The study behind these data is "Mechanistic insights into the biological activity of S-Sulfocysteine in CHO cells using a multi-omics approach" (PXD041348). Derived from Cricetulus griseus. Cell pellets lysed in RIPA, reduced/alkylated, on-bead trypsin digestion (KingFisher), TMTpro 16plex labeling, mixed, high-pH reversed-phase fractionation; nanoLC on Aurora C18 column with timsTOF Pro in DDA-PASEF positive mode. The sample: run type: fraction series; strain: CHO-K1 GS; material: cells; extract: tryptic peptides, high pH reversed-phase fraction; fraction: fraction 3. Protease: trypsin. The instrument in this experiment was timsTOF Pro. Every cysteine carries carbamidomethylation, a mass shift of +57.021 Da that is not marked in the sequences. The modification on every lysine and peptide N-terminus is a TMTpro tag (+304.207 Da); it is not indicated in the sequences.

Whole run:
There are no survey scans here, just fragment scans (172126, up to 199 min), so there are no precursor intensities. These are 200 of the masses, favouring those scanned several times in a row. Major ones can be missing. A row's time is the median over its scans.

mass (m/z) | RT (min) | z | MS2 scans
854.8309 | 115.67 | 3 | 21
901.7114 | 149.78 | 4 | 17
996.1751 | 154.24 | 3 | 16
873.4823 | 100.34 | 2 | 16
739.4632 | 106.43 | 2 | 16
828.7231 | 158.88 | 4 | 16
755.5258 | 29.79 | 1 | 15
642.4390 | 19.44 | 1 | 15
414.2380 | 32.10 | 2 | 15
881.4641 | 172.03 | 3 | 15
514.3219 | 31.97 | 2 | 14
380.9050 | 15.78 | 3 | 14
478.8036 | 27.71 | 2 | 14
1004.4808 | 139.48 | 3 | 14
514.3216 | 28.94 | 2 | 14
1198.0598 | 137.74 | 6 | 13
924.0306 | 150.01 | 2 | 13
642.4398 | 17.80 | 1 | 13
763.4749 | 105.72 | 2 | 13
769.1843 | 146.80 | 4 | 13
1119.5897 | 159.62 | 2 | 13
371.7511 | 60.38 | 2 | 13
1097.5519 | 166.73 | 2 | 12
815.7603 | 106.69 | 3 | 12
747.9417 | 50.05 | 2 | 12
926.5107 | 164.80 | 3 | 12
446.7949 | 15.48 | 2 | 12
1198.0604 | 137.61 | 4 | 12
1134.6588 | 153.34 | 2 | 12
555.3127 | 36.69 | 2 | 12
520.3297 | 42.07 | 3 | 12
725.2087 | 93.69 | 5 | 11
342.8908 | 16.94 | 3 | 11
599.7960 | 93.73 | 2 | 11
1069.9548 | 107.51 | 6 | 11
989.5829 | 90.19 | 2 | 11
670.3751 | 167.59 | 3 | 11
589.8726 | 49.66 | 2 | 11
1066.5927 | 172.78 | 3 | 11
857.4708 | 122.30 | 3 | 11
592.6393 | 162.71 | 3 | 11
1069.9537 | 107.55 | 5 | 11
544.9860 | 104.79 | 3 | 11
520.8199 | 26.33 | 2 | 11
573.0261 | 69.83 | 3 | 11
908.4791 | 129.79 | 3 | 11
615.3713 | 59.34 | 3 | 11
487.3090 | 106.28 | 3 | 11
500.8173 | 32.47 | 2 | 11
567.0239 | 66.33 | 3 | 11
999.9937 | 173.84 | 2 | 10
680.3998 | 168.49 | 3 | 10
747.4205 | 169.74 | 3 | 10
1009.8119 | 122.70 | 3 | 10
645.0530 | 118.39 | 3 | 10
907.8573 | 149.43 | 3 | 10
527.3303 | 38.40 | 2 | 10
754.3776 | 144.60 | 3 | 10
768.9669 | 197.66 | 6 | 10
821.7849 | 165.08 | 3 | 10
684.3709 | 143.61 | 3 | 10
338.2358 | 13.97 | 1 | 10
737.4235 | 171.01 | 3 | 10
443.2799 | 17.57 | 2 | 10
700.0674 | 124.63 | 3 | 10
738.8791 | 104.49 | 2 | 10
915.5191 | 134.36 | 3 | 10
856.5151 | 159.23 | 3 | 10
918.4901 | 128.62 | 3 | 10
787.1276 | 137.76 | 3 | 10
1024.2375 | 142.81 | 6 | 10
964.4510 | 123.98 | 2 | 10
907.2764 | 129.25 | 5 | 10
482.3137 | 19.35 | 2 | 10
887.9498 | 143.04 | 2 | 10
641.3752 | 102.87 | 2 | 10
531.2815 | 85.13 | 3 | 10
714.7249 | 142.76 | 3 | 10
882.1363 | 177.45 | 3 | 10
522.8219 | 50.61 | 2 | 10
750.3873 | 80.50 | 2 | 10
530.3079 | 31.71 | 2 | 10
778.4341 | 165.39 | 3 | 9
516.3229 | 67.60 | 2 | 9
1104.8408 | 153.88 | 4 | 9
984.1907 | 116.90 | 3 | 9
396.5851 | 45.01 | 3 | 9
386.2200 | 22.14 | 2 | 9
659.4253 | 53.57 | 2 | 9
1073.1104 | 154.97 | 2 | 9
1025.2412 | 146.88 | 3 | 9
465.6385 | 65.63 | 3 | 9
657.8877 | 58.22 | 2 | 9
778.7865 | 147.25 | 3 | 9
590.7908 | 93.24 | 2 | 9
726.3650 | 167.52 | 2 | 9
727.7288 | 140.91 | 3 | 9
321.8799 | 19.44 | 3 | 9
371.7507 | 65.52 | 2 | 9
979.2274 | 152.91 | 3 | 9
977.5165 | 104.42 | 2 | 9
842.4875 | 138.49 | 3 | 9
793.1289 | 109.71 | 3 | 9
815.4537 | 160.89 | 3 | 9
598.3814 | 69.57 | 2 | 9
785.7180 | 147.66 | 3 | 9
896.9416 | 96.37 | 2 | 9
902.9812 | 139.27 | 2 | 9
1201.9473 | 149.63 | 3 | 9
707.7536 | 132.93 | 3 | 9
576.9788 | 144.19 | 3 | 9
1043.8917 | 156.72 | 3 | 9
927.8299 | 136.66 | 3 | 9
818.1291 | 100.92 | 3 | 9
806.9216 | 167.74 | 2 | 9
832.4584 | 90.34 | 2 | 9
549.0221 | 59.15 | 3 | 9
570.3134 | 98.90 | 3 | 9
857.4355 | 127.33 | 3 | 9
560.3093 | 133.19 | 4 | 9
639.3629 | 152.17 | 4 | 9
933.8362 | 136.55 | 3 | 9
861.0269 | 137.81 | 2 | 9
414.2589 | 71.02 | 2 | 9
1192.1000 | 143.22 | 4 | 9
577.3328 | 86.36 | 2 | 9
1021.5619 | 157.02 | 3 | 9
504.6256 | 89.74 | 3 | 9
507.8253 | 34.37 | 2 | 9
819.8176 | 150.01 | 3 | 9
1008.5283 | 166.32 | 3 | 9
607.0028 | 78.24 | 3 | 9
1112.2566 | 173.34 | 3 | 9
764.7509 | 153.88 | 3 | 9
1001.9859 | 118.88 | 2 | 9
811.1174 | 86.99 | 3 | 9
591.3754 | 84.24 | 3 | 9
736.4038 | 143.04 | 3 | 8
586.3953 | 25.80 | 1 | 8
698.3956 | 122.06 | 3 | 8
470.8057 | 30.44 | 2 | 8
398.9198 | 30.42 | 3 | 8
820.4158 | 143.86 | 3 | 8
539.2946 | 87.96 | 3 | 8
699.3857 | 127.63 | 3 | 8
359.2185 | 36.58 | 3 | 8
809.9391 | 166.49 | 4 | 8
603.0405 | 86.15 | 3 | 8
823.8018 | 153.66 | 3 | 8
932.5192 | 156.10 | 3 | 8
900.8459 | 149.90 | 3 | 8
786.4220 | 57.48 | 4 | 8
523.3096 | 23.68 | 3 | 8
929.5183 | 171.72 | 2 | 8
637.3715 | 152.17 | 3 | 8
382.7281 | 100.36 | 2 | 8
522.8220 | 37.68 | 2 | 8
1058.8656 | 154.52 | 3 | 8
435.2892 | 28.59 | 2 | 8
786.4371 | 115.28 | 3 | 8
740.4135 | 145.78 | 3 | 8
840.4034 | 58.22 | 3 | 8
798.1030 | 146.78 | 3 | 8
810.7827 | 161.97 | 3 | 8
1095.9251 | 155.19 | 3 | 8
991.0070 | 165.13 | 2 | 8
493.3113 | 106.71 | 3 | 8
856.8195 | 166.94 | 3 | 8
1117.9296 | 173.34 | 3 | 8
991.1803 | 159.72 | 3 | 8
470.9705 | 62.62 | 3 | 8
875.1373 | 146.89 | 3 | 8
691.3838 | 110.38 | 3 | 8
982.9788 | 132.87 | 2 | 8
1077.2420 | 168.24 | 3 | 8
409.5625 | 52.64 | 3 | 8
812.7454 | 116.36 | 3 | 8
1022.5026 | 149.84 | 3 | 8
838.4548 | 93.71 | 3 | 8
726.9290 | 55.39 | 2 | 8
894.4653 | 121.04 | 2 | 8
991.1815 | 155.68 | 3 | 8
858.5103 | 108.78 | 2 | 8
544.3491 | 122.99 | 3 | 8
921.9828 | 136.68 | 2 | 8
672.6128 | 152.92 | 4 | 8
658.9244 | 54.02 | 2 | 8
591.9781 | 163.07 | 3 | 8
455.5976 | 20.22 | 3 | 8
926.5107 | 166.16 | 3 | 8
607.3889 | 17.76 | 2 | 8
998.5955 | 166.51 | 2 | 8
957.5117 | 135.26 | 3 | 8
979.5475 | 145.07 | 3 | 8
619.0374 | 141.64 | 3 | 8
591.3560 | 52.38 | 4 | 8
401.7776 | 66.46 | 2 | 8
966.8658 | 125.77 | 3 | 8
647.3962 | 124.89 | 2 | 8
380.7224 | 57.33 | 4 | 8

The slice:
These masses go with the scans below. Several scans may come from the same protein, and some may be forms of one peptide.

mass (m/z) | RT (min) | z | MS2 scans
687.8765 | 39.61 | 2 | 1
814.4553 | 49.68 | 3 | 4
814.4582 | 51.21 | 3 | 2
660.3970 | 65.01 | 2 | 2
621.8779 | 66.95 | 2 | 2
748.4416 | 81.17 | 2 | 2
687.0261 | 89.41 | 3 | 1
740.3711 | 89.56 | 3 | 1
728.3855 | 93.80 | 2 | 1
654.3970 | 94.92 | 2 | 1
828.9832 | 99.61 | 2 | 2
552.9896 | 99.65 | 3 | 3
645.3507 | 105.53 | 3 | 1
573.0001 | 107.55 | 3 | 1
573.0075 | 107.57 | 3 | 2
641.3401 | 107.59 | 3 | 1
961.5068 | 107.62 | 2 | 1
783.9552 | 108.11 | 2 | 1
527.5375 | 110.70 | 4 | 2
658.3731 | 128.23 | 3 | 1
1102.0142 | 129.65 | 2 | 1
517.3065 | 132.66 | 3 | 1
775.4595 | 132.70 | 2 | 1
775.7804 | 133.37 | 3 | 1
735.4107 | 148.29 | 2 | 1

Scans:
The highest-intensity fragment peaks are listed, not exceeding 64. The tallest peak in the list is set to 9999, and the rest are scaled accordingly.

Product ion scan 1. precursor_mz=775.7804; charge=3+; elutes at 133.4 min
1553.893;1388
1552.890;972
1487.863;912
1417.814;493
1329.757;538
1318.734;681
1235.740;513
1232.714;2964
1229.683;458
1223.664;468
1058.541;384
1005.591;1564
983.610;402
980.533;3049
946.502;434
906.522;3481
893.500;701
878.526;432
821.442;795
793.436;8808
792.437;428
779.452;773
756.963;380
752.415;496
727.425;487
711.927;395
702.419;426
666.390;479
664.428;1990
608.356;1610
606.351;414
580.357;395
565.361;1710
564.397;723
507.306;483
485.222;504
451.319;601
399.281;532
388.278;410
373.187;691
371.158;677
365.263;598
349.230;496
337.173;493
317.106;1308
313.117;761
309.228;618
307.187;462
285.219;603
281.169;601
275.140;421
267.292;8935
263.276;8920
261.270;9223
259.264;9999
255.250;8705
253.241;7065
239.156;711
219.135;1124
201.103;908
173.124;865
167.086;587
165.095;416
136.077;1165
Sequence: TTTGQIVNLLSNDVNK [99%]
From: Multidrug resistance-associated protein 4 (Abcc4, A0A9J7J5H4)
Annotated peaks:
ion	m/z
b5	793.44
b6	906.52
y6	980.53
b9	1232.71
y3	664.43
y2	565.36
b3	608.36
b7	1005.59
internal SND	317.11
y4	779.45
y5	893.50
y1	451.32
b2	507.31
a6	878.53
a3	580.36

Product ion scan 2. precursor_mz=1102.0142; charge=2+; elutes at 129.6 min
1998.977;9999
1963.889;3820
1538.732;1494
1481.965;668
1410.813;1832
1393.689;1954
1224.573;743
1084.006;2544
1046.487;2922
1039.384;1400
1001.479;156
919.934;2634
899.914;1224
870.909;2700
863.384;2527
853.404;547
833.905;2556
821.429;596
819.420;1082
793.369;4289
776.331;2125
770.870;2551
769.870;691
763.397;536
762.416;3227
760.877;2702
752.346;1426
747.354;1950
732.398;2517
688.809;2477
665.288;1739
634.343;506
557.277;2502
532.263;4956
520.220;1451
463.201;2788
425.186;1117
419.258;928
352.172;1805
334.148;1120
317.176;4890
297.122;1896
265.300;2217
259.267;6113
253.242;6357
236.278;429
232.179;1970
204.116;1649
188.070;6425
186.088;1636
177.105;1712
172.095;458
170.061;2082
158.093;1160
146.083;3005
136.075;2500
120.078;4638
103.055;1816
Sequence: NQSQGYNQWQQGQFW [99%]
From: Heterogeneous nuclear ribonucleoprotein U (Hnrnpu, A0A8C2MNN1)
Annotated peaks:
ion	m/z
b14	1998.98
F immonium	120.08
y6	793.37
b4	762.42
y3-NH3	463.20
Y immonium	136.08
y6-NH3	776.33
y2	352.17
b10	1538.73
y4-NH3	520.22
b5	819.42
b1	419.26
b8	1224.57
b3	634.34

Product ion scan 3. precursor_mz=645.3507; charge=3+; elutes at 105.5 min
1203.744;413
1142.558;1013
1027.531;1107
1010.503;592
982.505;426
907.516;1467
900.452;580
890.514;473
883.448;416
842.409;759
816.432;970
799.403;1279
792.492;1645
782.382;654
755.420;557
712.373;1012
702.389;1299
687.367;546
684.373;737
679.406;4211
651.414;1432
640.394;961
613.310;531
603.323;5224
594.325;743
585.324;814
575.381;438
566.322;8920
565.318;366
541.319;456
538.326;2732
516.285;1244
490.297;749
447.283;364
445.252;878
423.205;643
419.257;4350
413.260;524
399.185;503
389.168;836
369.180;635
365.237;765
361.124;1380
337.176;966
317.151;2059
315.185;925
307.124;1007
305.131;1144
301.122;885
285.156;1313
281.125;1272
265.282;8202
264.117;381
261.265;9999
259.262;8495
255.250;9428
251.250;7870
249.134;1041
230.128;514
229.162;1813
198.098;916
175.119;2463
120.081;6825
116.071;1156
Sequence: NFILDQT(-h2o)NVSAAAQR [75%]
From: Heterogeneous nuclear ribonucleoprotein U (Hnrnpu, A0A8C2MNN1), if the peptide is right
Annotated peaks:
ion	m/z
b2	566.32
F immonium	120.08
y6	603.32
b1	419.26
b3	679.41
a2	538.33
y1	175.12
b4	792.49
b5	907.52
a3	651.41
y7	702.39
y8-NH3	799.40
y5	516.29
y10	1027.53
y11	1142.56
y8	816.43
y4	445.25
y7-H2O	684.37
y10-NH3	1010.50

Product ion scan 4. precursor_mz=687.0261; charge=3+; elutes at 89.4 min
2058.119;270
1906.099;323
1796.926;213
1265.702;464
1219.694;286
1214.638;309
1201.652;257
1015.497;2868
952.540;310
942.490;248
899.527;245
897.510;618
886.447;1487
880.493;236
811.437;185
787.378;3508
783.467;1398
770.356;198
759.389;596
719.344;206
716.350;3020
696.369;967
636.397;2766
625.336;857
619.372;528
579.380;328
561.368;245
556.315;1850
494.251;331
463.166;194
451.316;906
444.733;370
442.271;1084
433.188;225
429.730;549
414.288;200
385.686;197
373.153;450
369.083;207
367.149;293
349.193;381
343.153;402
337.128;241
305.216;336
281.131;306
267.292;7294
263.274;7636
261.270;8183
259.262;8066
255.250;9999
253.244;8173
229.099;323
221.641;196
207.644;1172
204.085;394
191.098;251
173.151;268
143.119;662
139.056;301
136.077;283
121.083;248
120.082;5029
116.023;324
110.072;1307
Sequence: HNCAVEFNFGQK [99%]
From: Heterogeneous nuclear ribonucleoprotein U (Hnrnpu, A0A8C2MNN1)
Annotated peaks:
ion	m/z
F immonium	120.08
b4	787.38
b3	716.35
b6	1015.50
y3	636.40
b2	556.32
b5	886.45
y4	783.47
H immonium	110.07
b1	442.27
y1	451.32
y5	897.51
a4	759.39
y3-NH3	619.37
intact tag	305.22
y2	579.38
y2-H2O	561.37
y5-NH3	880.49
b4-NH3	770.36
b4-NH3++	385.69
b1++	221.64

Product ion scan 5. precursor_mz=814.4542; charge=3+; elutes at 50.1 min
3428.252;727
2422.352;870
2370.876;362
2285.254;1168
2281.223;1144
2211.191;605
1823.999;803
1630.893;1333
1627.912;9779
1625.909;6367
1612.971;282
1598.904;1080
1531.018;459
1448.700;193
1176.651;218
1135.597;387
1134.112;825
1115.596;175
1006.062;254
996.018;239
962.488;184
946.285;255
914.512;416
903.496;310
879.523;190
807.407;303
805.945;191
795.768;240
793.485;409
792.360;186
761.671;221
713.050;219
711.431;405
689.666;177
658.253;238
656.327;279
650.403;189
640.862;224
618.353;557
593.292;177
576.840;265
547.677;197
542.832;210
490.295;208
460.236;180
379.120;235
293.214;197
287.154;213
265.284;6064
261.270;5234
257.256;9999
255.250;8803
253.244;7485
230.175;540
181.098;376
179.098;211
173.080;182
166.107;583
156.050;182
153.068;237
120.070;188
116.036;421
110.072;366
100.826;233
Sequence: QGQPQAGGDGKTEQK [90%]
From: Heterogeneous nuclear ribonucleoprotein U (Hnrnpu, A0A8C2MNN1)
Annotated peaks:
ion	m/z
y10	1598.90
y12	1824.00
b3	618.35
b6	914.51
y12-H2O++	903.50
b14++	996.02
b2	490.30

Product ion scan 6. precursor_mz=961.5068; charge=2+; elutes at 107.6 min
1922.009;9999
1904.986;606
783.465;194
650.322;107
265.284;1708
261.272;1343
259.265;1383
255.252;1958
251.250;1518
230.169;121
Sequence: NCAVEFNFGQK [60%]
From: Heterogeneous nuclear ribonucleoprotein U (Hnrnpu, A0A8C2MNN1), if the peptide is right
Annotated peaks:
ion	m/z
precursor	1922.01
y4	783.47
b3	650.32

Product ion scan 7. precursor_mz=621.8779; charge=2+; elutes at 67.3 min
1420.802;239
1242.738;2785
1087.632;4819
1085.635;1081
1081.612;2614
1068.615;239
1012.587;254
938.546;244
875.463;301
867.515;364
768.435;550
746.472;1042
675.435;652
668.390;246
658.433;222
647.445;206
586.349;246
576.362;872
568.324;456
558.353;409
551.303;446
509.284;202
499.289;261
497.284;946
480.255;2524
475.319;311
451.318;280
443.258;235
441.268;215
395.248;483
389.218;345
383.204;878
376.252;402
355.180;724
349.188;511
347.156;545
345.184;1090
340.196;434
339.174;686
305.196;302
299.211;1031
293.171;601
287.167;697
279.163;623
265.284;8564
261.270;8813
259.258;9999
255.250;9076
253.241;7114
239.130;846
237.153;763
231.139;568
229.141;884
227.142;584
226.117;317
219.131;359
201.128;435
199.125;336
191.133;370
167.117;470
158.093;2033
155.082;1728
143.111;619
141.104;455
Sequence: AVTVAPPGAR [70%]
From: Heterogeneous nuclear ribonucleoprotein U (Hnrnpu, A0A8C2MNN1), if the peptide is right
Annotated peaks:
ion	m/z
y5-NH3	480.26
y1-NH3	158.09
b5	746.47
y5	497.28
y4-NH3	383.20
b3	576.36
b4	675.44
y8	768.44
y6	568.32
y6-NH3	551.30
b3-H2O	558.35
b1	376.25
y9	867.52
b2	475.32
a4	647.45

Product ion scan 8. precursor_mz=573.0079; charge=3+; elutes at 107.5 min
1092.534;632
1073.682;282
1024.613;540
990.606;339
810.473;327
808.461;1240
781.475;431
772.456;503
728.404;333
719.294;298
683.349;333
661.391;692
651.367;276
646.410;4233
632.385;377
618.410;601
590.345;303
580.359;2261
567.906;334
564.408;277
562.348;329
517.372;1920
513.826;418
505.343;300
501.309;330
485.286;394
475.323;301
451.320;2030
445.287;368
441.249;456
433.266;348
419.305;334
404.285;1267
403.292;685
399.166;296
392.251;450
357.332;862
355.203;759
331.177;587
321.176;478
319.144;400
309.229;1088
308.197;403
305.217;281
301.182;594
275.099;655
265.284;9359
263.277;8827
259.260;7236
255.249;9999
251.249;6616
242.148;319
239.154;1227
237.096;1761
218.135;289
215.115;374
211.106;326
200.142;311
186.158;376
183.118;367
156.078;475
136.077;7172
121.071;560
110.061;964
Sequence: VIEYTNLEK [95%]
From: Multidrug resistance-associated protein 4 (Abcc4, A0A9J7J5H4)
Annotated peaks:
ion	m/z
Y immonium	136.08
b3	646.41
y2	580.36
y1	451.32
b2	517.37
b1	404.29
a3	618.41
y2-H2O	562.35
intact tag	305.22

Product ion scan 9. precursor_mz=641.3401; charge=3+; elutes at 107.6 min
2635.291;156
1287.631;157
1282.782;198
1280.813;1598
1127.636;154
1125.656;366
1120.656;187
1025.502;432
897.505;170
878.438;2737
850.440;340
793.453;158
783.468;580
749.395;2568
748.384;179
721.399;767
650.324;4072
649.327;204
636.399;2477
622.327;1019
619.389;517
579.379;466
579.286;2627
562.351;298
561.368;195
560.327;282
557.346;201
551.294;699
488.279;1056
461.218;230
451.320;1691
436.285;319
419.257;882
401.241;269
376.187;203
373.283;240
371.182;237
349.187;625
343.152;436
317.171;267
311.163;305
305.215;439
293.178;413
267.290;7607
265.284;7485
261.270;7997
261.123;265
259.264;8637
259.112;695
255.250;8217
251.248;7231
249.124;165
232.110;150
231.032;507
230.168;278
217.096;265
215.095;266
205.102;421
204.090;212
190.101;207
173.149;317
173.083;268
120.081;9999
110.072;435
Relative to scan 4, the neutral mass is about 137.06 Da lighter. Shared peaks include scan 4's y1, y2, y3, y4 and y5. Moved by the same mass: that scan's b2 to 419.26 (b1 here), b3 to 579.29 (b2 here), b4 to 650.32 (b3 here), b5 to 749.40 (b4 here), b6 to 878.44 (b5 here).
Sequence: NCAVEFNFGQK [99%]
From: Heterogeneous nuclear ribonucleoprotein U (Hnrnpu, A0A8C2MNN1)
Annotated peaks:
ion	m/z
F immonium	120.08
b3	650.32
b5	878.44
b2	579.29
b4	749.40
y3	636.40
y1	451.32
a3	622.33
b1	419.26
a4	721.40
a2	551.29
y4	783.47
y2	579.38
intact tag	305.22
b6	1025.50
a5	850.44
y2-NH3	562.35
internal VEF	376.19
y2-H2O	561.37
y5	897.51

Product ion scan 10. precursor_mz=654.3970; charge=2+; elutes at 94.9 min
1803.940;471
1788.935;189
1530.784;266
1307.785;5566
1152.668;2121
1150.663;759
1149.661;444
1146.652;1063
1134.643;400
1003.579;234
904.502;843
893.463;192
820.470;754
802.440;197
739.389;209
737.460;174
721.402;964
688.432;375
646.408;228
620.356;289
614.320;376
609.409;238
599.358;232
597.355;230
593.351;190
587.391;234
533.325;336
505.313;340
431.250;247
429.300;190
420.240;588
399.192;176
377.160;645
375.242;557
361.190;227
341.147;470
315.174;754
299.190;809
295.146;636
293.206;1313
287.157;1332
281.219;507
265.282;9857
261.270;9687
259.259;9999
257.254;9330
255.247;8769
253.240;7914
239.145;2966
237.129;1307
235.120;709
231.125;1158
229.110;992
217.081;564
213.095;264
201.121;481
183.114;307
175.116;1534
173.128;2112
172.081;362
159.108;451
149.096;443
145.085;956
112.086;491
Sequence: VSETVISIR [90%]
From: Multidrug resistance-associated protein 4 (Abcc4, A0A9J7J5H4)
Annotated peaks:
ion	m/z
precursor	1307.79
y1	175.12
b4	721.40
y8	904.50
b5	820.47
y3	375.24
R-NH3 immonium	112.09
y6	688.43
b3	620.36
y5	587.39

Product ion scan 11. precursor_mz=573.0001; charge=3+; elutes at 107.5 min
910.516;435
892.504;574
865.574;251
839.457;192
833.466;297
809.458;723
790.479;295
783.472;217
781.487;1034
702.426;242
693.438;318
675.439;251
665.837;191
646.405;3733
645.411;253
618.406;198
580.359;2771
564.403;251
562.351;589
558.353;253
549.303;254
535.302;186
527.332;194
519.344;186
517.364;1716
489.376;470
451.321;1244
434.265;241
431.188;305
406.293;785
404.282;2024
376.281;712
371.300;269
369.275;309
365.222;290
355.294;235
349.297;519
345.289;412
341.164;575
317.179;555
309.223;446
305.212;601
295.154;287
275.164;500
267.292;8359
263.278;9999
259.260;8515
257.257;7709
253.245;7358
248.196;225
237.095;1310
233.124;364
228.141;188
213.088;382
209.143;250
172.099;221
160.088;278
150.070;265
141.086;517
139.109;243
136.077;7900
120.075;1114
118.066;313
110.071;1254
Same precursor as scan 8 and at about the same time. Shared peaks include that scan's b1, b2, b3, y1 and y2.
Sequence: VIEYTNLEK [90%]
From: Multidrug resistance-associated protein 4 (Abcc4, A0A9J7J5H4)
Annotated peaks:
ion	m/z
Y immonium	136.08
b3	646.41
y2	580.36
b1	404.28
b2	517.36
y1	451.32
b4	809.46
a1	376.28
intact tag	305.21
y2-H2O	562.35
b5-H2O	892.50
a2	489.38
b5	910.52
y3	693.44
y3-H2O	675.44
a3	618.41

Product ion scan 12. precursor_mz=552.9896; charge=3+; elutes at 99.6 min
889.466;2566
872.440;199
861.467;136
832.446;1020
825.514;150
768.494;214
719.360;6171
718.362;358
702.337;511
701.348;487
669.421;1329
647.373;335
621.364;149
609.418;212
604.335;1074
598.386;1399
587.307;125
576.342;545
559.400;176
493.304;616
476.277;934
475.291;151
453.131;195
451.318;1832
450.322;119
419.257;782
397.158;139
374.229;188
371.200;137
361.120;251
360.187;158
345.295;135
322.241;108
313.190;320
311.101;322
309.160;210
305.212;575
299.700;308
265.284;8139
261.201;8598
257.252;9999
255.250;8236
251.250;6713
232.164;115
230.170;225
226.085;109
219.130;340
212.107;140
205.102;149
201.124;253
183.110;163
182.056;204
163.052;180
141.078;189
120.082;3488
Sequence: NGQDLGVAFK [99%]
From: Heterogeneous nuclear ribonucleoprotein U (Hnrnpu, A0A8C2MNN1)
Annotated peaks:
ion	m/z
b4	719.36
F immonium	120.08
b6	889.47
y1	451.32
y2	598.39
y3	669.42
b3	604.34
b5	832.45
b2	476.28
b1	419.26
intact tag	305.21
a3	576.34
b4-NH3	702.34
b4-H2O	701.35
y2++	299.70
y4	768.49
b6-NH3	872.44
y5	825.51
a6	861.47
b3-NH3	587.31

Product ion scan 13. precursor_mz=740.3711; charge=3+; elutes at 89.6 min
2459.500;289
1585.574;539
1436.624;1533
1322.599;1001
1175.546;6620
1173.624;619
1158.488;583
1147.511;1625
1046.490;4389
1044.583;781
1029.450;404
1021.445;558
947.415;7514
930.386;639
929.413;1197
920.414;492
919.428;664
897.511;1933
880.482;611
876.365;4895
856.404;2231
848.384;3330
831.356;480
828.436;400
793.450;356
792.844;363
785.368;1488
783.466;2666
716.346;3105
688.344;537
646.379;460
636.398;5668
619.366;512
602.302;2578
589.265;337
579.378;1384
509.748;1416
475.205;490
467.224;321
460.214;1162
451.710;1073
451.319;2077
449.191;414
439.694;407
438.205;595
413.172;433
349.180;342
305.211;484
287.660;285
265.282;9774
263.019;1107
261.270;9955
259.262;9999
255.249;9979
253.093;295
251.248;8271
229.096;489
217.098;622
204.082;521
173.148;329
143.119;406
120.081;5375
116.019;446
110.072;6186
Compared with scan 4, this peptide measures about 160.03 Da heavier. Recurring here: scan 4's y1, y2, y3, y4 and y5. Shifted by that mass: scan 4's b1 to 602.30 (b2 here), b2 to 716.35 (b3 here), b3 to 876.37 (b4 here), b4 to 947.42 (b5 here), b5 to 1046.49 (b6 here).
Sequence: CHNCAVEFNFGQK [99%]
From: Heterogeneous nuclear ribonucleoprotein U (Hnrnpu, A0A8C2MNN1)
Annotated peaks:
ion	m/z
b5	947.42
H immonium	110.07
y3	636.40
F immonium	120.08
b4	876.37
b6	1046.49
a4	848.38
b3	716.35
y4	783.47
b2	602.30
y1	451.32
y5	897.51
b9	1436.62
y2	579.38
b5-H2O	929.41
b8	1322.60
y6	1044.58
b5-NH3	930.39
y7	1173.62
y5-NH3	880.48
b7-NH3	1158.49
a3	688.34
y3-NH3	619.37
b6-NH3	1029.45

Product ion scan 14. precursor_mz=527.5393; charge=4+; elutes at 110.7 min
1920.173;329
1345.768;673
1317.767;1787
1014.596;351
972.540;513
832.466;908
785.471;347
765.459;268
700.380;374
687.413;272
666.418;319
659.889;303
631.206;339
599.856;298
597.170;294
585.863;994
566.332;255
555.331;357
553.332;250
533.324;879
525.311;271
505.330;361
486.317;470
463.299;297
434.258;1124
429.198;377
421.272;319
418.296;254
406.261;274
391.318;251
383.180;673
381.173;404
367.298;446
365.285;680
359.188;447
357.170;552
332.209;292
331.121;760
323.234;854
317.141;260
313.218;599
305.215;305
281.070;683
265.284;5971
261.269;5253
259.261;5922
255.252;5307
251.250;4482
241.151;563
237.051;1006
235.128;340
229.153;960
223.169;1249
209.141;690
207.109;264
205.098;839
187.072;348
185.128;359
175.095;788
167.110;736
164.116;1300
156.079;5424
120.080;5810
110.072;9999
Sequence: EVLADRPLFPHVLCH [95%]
From: Heterogeneous nuclear ribonucleoprotein U (Hnrnpu, A0A8C2MNN1)
Annotated peaks:
ion	m/z
H immonium	110.07
F immonium	120.08
y1	156.08
b1	434.26
b5	832.47
b2	533.32
b9	1345.77
y3	429.20
a2	505.33
intact tag	305.22
b8++	599.86
a1	406.26

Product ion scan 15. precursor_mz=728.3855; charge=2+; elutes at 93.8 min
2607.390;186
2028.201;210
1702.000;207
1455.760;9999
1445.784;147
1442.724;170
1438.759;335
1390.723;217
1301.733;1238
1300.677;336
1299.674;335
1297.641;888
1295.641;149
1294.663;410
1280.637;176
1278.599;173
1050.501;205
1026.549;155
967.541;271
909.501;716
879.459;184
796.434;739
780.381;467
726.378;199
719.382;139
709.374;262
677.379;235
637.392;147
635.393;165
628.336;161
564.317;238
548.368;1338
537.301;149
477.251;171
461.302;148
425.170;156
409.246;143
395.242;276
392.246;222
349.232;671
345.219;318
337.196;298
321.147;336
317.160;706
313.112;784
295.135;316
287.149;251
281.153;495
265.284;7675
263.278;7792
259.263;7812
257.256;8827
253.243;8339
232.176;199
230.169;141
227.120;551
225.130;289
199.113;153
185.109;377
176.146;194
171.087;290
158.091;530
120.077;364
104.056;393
Sequence: TMNEVITGMR [90%]
From: Multidrug resistance-associated protein 4 (Abcc4, A0A9J7J5H4)
Annotated peaks:
ion	m/z
precursor	1455.76
y1-NH3	158.09
b4	780.38
y9	1050.50
b5	879.46
b2	537.30
precursor-H2O++	719.38

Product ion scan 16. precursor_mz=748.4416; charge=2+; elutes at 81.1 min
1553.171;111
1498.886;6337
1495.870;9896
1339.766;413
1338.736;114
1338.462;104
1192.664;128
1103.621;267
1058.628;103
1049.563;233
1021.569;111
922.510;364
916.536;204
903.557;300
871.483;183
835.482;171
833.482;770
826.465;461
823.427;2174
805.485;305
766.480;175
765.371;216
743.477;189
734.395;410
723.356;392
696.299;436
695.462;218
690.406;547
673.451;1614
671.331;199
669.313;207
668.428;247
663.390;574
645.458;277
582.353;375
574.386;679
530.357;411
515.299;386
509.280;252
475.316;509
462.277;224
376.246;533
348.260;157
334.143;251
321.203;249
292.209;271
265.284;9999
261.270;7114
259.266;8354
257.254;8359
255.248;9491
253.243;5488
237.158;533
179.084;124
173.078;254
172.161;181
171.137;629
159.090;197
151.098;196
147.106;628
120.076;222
Sequence: AVVVCPKD [60%]
From: Heterogeneous nuclear ribonucleoprotein U (Hnrnpu, A0A8C2MNN1), if the peptide is right
Annotated peaks:
ion	m/z
precursor	1495.87
y4	823.43
b4	673.45
b5	833.48
b3	574.39
y3	663.39
b1	376.25
b2	475.32
a5	805.49
a4	645.46
a1	348.26
y6	1021.57

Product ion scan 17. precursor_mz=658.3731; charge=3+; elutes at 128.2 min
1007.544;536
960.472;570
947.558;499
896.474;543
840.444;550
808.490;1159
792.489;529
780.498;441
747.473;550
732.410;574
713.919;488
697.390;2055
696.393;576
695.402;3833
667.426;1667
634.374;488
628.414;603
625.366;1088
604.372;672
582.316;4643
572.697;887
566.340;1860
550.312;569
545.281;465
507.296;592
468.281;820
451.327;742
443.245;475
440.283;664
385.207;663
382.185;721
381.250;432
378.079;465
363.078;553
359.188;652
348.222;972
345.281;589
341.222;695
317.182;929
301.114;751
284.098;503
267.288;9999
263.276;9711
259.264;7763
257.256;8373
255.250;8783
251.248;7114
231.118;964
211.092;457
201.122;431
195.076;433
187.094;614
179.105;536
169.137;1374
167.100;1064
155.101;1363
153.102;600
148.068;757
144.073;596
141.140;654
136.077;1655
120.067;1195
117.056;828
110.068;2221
Sequence: YNILGTNT(-h2o)IMDK [60%] or YNILGT(-h2o)NTIMDK [25%]
Same sequence; the site is what is uncertain.
From: Heterogeneous nuclear ribonucleoprotein U (Hnrnpu, A0A8C2MNN1)
Annotated peaks (top candidate):
ion	m/z
b2	582.32
b3	695.40
y3	697.39
y2	566.34
Y immonium	136.08
b4	808.49
b1	468.28
y1	451.33
a1	440.28
y10++	696.39
y6	1007.54

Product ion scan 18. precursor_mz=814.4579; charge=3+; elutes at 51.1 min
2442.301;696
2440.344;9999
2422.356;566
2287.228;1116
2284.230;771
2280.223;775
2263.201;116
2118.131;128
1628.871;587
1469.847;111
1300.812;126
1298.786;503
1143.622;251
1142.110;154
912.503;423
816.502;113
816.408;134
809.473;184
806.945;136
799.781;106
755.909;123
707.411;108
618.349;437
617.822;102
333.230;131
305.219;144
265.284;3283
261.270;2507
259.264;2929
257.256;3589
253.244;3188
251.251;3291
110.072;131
Sequence: QGQPQAGGDGKTEQK [90%]
From: Heterogeneous nuclear ribonucleoprotein U (Hnrnpu, A0A8C2MNN1)
Annotated peaks:
ion	m/z
y6	1298.79
b3	618.35
y12++	912.50
y4	809.47
y9-NH3++	755.91
y7++	707.41

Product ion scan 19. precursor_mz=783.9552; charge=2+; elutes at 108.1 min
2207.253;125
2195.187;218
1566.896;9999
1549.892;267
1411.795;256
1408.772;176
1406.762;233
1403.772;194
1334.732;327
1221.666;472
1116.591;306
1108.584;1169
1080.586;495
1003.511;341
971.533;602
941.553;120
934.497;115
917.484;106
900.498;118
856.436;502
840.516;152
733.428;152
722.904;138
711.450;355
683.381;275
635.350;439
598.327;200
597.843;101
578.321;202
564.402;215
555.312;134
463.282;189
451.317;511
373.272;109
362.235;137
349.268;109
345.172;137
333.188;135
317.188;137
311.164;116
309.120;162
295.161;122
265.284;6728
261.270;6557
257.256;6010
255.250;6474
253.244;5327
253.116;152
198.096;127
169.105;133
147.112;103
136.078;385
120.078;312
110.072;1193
Sequence: GTYTEFLK [90%]
From: Multidrug resistance-associated protein 4 (Abcc4, A0A9J7J5H4)
Annotated peaks:
ion	m/z
precursor	1566.90
y1	451.32
b5	856.44
Y immonium	136.08
b6	1003.51
F immonium	120.08
b7	1116.59
y2	564.40
b2	463.28
y4	840.52
b1	362.24
y5	941.55

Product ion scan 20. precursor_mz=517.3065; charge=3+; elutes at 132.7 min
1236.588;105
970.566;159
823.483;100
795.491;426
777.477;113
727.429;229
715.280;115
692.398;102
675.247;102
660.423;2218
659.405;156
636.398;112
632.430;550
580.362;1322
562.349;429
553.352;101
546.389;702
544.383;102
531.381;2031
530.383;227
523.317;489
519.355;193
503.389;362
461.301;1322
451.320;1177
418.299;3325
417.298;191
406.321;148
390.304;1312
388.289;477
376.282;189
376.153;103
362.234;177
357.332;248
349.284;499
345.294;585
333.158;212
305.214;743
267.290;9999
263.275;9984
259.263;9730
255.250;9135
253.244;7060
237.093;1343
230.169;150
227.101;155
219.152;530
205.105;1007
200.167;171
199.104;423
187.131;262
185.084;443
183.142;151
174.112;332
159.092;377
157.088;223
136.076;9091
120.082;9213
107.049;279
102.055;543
Sequence: IIEYFEK [95%]
From: Multidrug resistance-associated protein 4 (Abcc4, A0A9J7J5H4)
Annotated peaks:
ion	m/z
F immonium	120.08
Y immonium	136.08
b1	418.30
b3	660.42
b2	531.38
y2	580.36
a1	390.30
y1	451.32
intact tag	305.21
a3	632.43
E immonium	102.06
y2-H2O	562.35
a4	795.49
a2	503.39
y3	727.43
b5	970.57
b4	823.48

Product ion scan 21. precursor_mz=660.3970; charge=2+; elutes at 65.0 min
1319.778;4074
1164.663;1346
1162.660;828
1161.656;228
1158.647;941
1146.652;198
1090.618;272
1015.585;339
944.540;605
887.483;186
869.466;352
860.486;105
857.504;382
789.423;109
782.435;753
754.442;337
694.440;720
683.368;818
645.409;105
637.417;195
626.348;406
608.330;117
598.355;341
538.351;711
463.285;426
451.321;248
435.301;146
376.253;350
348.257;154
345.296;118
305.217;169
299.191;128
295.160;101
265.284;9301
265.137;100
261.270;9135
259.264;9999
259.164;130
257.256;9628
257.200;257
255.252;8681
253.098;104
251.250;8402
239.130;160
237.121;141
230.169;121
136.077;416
Sequence: ASYGVSK [90%]
From: Heterogeneous nuclear ribonucleoprotein U (Hnrnpu, A0A8C2MNN1)
Annotated peaks:
ion	m/z
precursor	1319.78
b4	683.37
b5	782.44
y4	694.44
y2	538.35
y6	944.54
b2	463.29
Y immonium	136.08
b3	626.35
y5	857.50
b6	869.47
b1	376.25
a3	598.36
a5	754.44
y1	451.32
y3	637.42
a1	348.26
b3-H2O	608.33

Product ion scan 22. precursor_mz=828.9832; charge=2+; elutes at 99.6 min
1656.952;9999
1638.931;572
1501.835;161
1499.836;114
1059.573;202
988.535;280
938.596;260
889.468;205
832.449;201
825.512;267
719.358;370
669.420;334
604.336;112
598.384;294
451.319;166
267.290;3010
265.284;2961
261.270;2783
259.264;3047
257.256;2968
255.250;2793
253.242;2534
The same neutral mass as scan 12, in a different charge state and at about the same time. Recurring here: scan 12's b3, b4, b5, b6, y1, y2, y3 and y5.
Sequence: NGQDLGVAFK [90%]
From: Heterogeneous nuclear ribonucleoprotein U (Hnrnpu, A0A8C2MNN1)
Annotated peaks:
ion	m/z
precursor	1656.95
b4	719.36
y3	669.42
y2	598.38
b7	988.54
y5	825.51
y6	938.60
b6	889.47
b8	1059.57
b5	832.45
y1	451.32
b3	604.34

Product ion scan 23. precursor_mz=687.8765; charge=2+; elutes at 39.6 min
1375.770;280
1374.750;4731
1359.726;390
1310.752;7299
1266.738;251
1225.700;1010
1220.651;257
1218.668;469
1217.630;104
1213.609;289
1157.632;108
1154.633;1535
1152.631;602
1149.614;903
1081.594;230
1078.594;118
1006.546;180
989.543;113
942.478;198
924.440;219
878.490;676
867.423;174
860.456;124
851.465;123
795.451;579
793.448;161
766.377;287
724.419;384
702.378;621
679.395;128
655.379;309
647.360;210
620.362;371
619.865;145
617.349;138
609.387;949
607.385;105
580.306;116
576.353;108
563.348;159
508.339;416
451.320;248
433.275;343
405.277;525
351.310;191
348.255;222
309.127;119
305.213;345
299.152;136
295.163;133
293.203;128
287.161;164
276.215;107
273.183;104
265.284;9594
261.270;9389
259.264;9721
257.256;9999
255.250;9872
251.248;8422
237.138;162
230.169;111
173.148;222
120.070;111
Sequence: QM(ox)ADTGK [90%]
From: Heterogeneous nuclear ribonucleoprotein U (Hnrnpu, A0A8C2MNN1)
Annotated peaks:
ion	m/z
precursor	1374.75
y3	609.39
y6-CH4SO	878.49
b4-CH4SO	702.38
y5	795.45
a1	405.28
y2	508.34
y4	724.42
intact tag	305.21
b1	433.28
b4	766.38
y1	451.32
b6	924.44
y6	942.48
b5	867.42
b2	580.31

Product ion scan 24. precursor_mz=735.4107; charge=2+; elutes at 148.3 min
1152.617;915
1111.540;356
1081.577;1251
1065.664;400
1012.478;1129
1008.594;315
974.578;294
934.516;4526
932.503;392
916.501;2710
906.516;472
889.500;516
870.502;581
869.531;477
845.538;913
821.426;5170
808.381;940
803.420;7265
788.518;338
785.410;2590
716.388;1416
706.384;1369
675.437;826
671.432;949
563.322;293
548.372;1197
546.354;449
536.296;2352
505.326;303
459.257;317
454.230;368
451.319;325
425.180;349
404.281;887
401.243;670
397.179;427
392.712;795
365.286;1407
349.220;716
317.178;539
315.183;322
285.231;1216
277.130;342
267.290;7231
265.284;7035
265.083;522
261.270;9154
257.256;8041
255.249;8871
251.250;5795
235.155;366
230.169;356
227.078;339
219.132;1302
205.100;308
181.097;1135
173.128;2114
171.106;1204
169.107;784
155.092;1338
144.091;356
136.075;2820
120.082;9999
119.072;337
Sequence: SSGPTSLFAVTV [98%]
From: Heterogeneous nuclear ribonucleoprotein U (Hnrnpu, A0A8C2MNN1)
Annotated peaks:
ion	m/z
F immonium	120.08
b6-H2O	803.42
b6	821.43
b7	934.52
b7-H2O	916.50
b3	536.30
b5-H2O	716.39
y2	219.13
b8	1081.58
b9	1152.62
a7	906.52

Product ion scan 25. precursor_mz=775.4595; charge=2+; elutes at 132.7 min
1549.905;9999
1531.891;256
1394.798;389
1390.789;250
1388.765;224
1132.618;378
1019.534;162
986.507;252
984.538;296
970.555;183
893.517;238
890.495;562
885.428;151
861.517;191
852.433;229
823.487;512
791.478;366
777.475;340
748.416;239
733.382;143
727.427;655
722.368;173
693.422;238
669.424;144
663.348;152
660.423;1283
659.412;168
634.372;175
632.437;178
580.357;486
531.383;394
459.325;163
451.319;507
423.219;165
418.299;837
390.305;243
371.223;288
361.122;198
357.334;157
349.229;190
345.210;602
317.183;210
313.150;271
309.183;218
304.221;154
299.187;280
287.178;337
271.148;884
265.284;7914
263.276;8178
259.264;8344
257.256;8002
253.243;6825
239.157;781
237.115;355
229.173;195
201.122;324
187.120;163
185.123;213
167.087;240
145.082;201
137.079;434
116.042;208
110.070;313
The same neutral mass as scan 20, at another charge and at about the same time. Shared peaks include scan 20's b1, b2, b3, b4, b5, y1, y2 and y3.
Sequence: IIEYFEK [85%]
From: Multidrug resistance-associated protein 4 (Abcc4, A0A9J7J5H4)
Annotated peaks:
ion	m/z
precursor	1549.91
b3	660.42
b1	418.30
y3	727.43
y4	890.50
b4	823.49
y1	451.32
y2	580.36
b2	531.38
y6	1132.62
a1	390.31
b5	970.56
y5	1019.53

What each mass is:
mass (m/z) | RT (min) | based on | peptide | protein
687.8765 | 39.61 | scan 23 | QM(ox)ADTGK | Hnrnpu
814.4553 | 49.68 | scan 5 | QGQPQAGGDGKTEQK | Hnrnpu
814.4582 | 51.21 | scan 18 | QGQPQAGGDGKTEQK | Hnrnpu
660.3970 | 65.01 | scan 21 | ASYGVSK | Hnrnpu
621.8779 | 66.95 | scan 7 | AVTVAPPGAR (uncertain) | Hnrnpu, if the peptide is right
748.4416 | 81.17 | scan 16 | AVVVCPKD (uncertain) | Hnrnpu, if the peptide is right
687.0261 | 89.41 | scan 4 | HNCAVEFNFGQK | Hnrnpu
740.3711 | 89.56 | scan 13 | CHNCAVEFNFGQK | Hnrnpu
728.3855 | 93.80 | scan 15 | TMNEVITGMR | Abcc4
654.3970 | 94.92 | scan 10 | VSETVISIR | Abcc4
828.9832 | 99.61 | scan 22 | NGQDLGVAFK | Hnrnpu
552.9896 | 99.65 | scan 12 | NGQDLGVAFK | Hnrnpu
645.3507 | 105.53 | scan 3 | NFILDQT(-h2o)NVSAAAQR (uncertain) | Hnrnpu, if the peptide is right
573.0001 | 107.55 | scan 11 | VIEYTNLEK | Abcc4
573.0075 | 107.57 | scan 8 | VIEYTNLEK | Abcc4
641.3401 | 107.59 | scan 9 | NCAVEFNFGQK | Hnrnpu
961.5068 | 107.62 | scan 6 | NCAVEFNFGQK (uncertain) | Hnrnpu, if the peptide is right
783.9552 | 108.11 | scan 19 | GTYTEFLK | Abcc4
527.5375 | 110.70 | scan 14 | EVLADRPLFPHVLCH | Hnrnpu
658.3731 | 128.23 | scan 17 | YNILGTNT(-h2o)IMDK (site uncertain) | Hnrnpu
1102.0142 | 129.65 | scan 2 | NQSQGYNQWQQGQFW | Hnrnpu
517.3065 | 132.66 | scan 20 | IIEYFEK | Abcc4
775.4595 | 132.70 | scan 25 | IIEYFEK | Abcc4
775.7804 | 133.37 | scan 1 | TTTGQIVNLLSNDVNK | Abcc4
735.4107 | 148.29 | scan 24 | SSGPTSLFAVTV | Hnrnpu

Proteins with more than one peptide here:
- Scans 1, 8, 10, 11, 15, 19, 20 and 25: 6 peptides of Multidrug resistance-associated protein 4 (Abcc4, A0A9J7J5H4). These scans cover residues 116-122, 189-204, 275-284, 376-384, 615-622 and 1013-1021 of its 1325 residues.
- Scans 2, 4, 5, 9, 12, 13, 14, 17, 18, 21, 22, 23 and 24: 11 peptides of Heterogeneous nuclear ribonucleoprotein U (Hnrnpu, A0A8C2MNN1). These scans cover residues 180-191, 198-212, 299-305, 398-407, 411-436, 499-510, 519-525 and 770-784 of its 798 residues. Scans 3, 6, 7 and 16 may belong here too.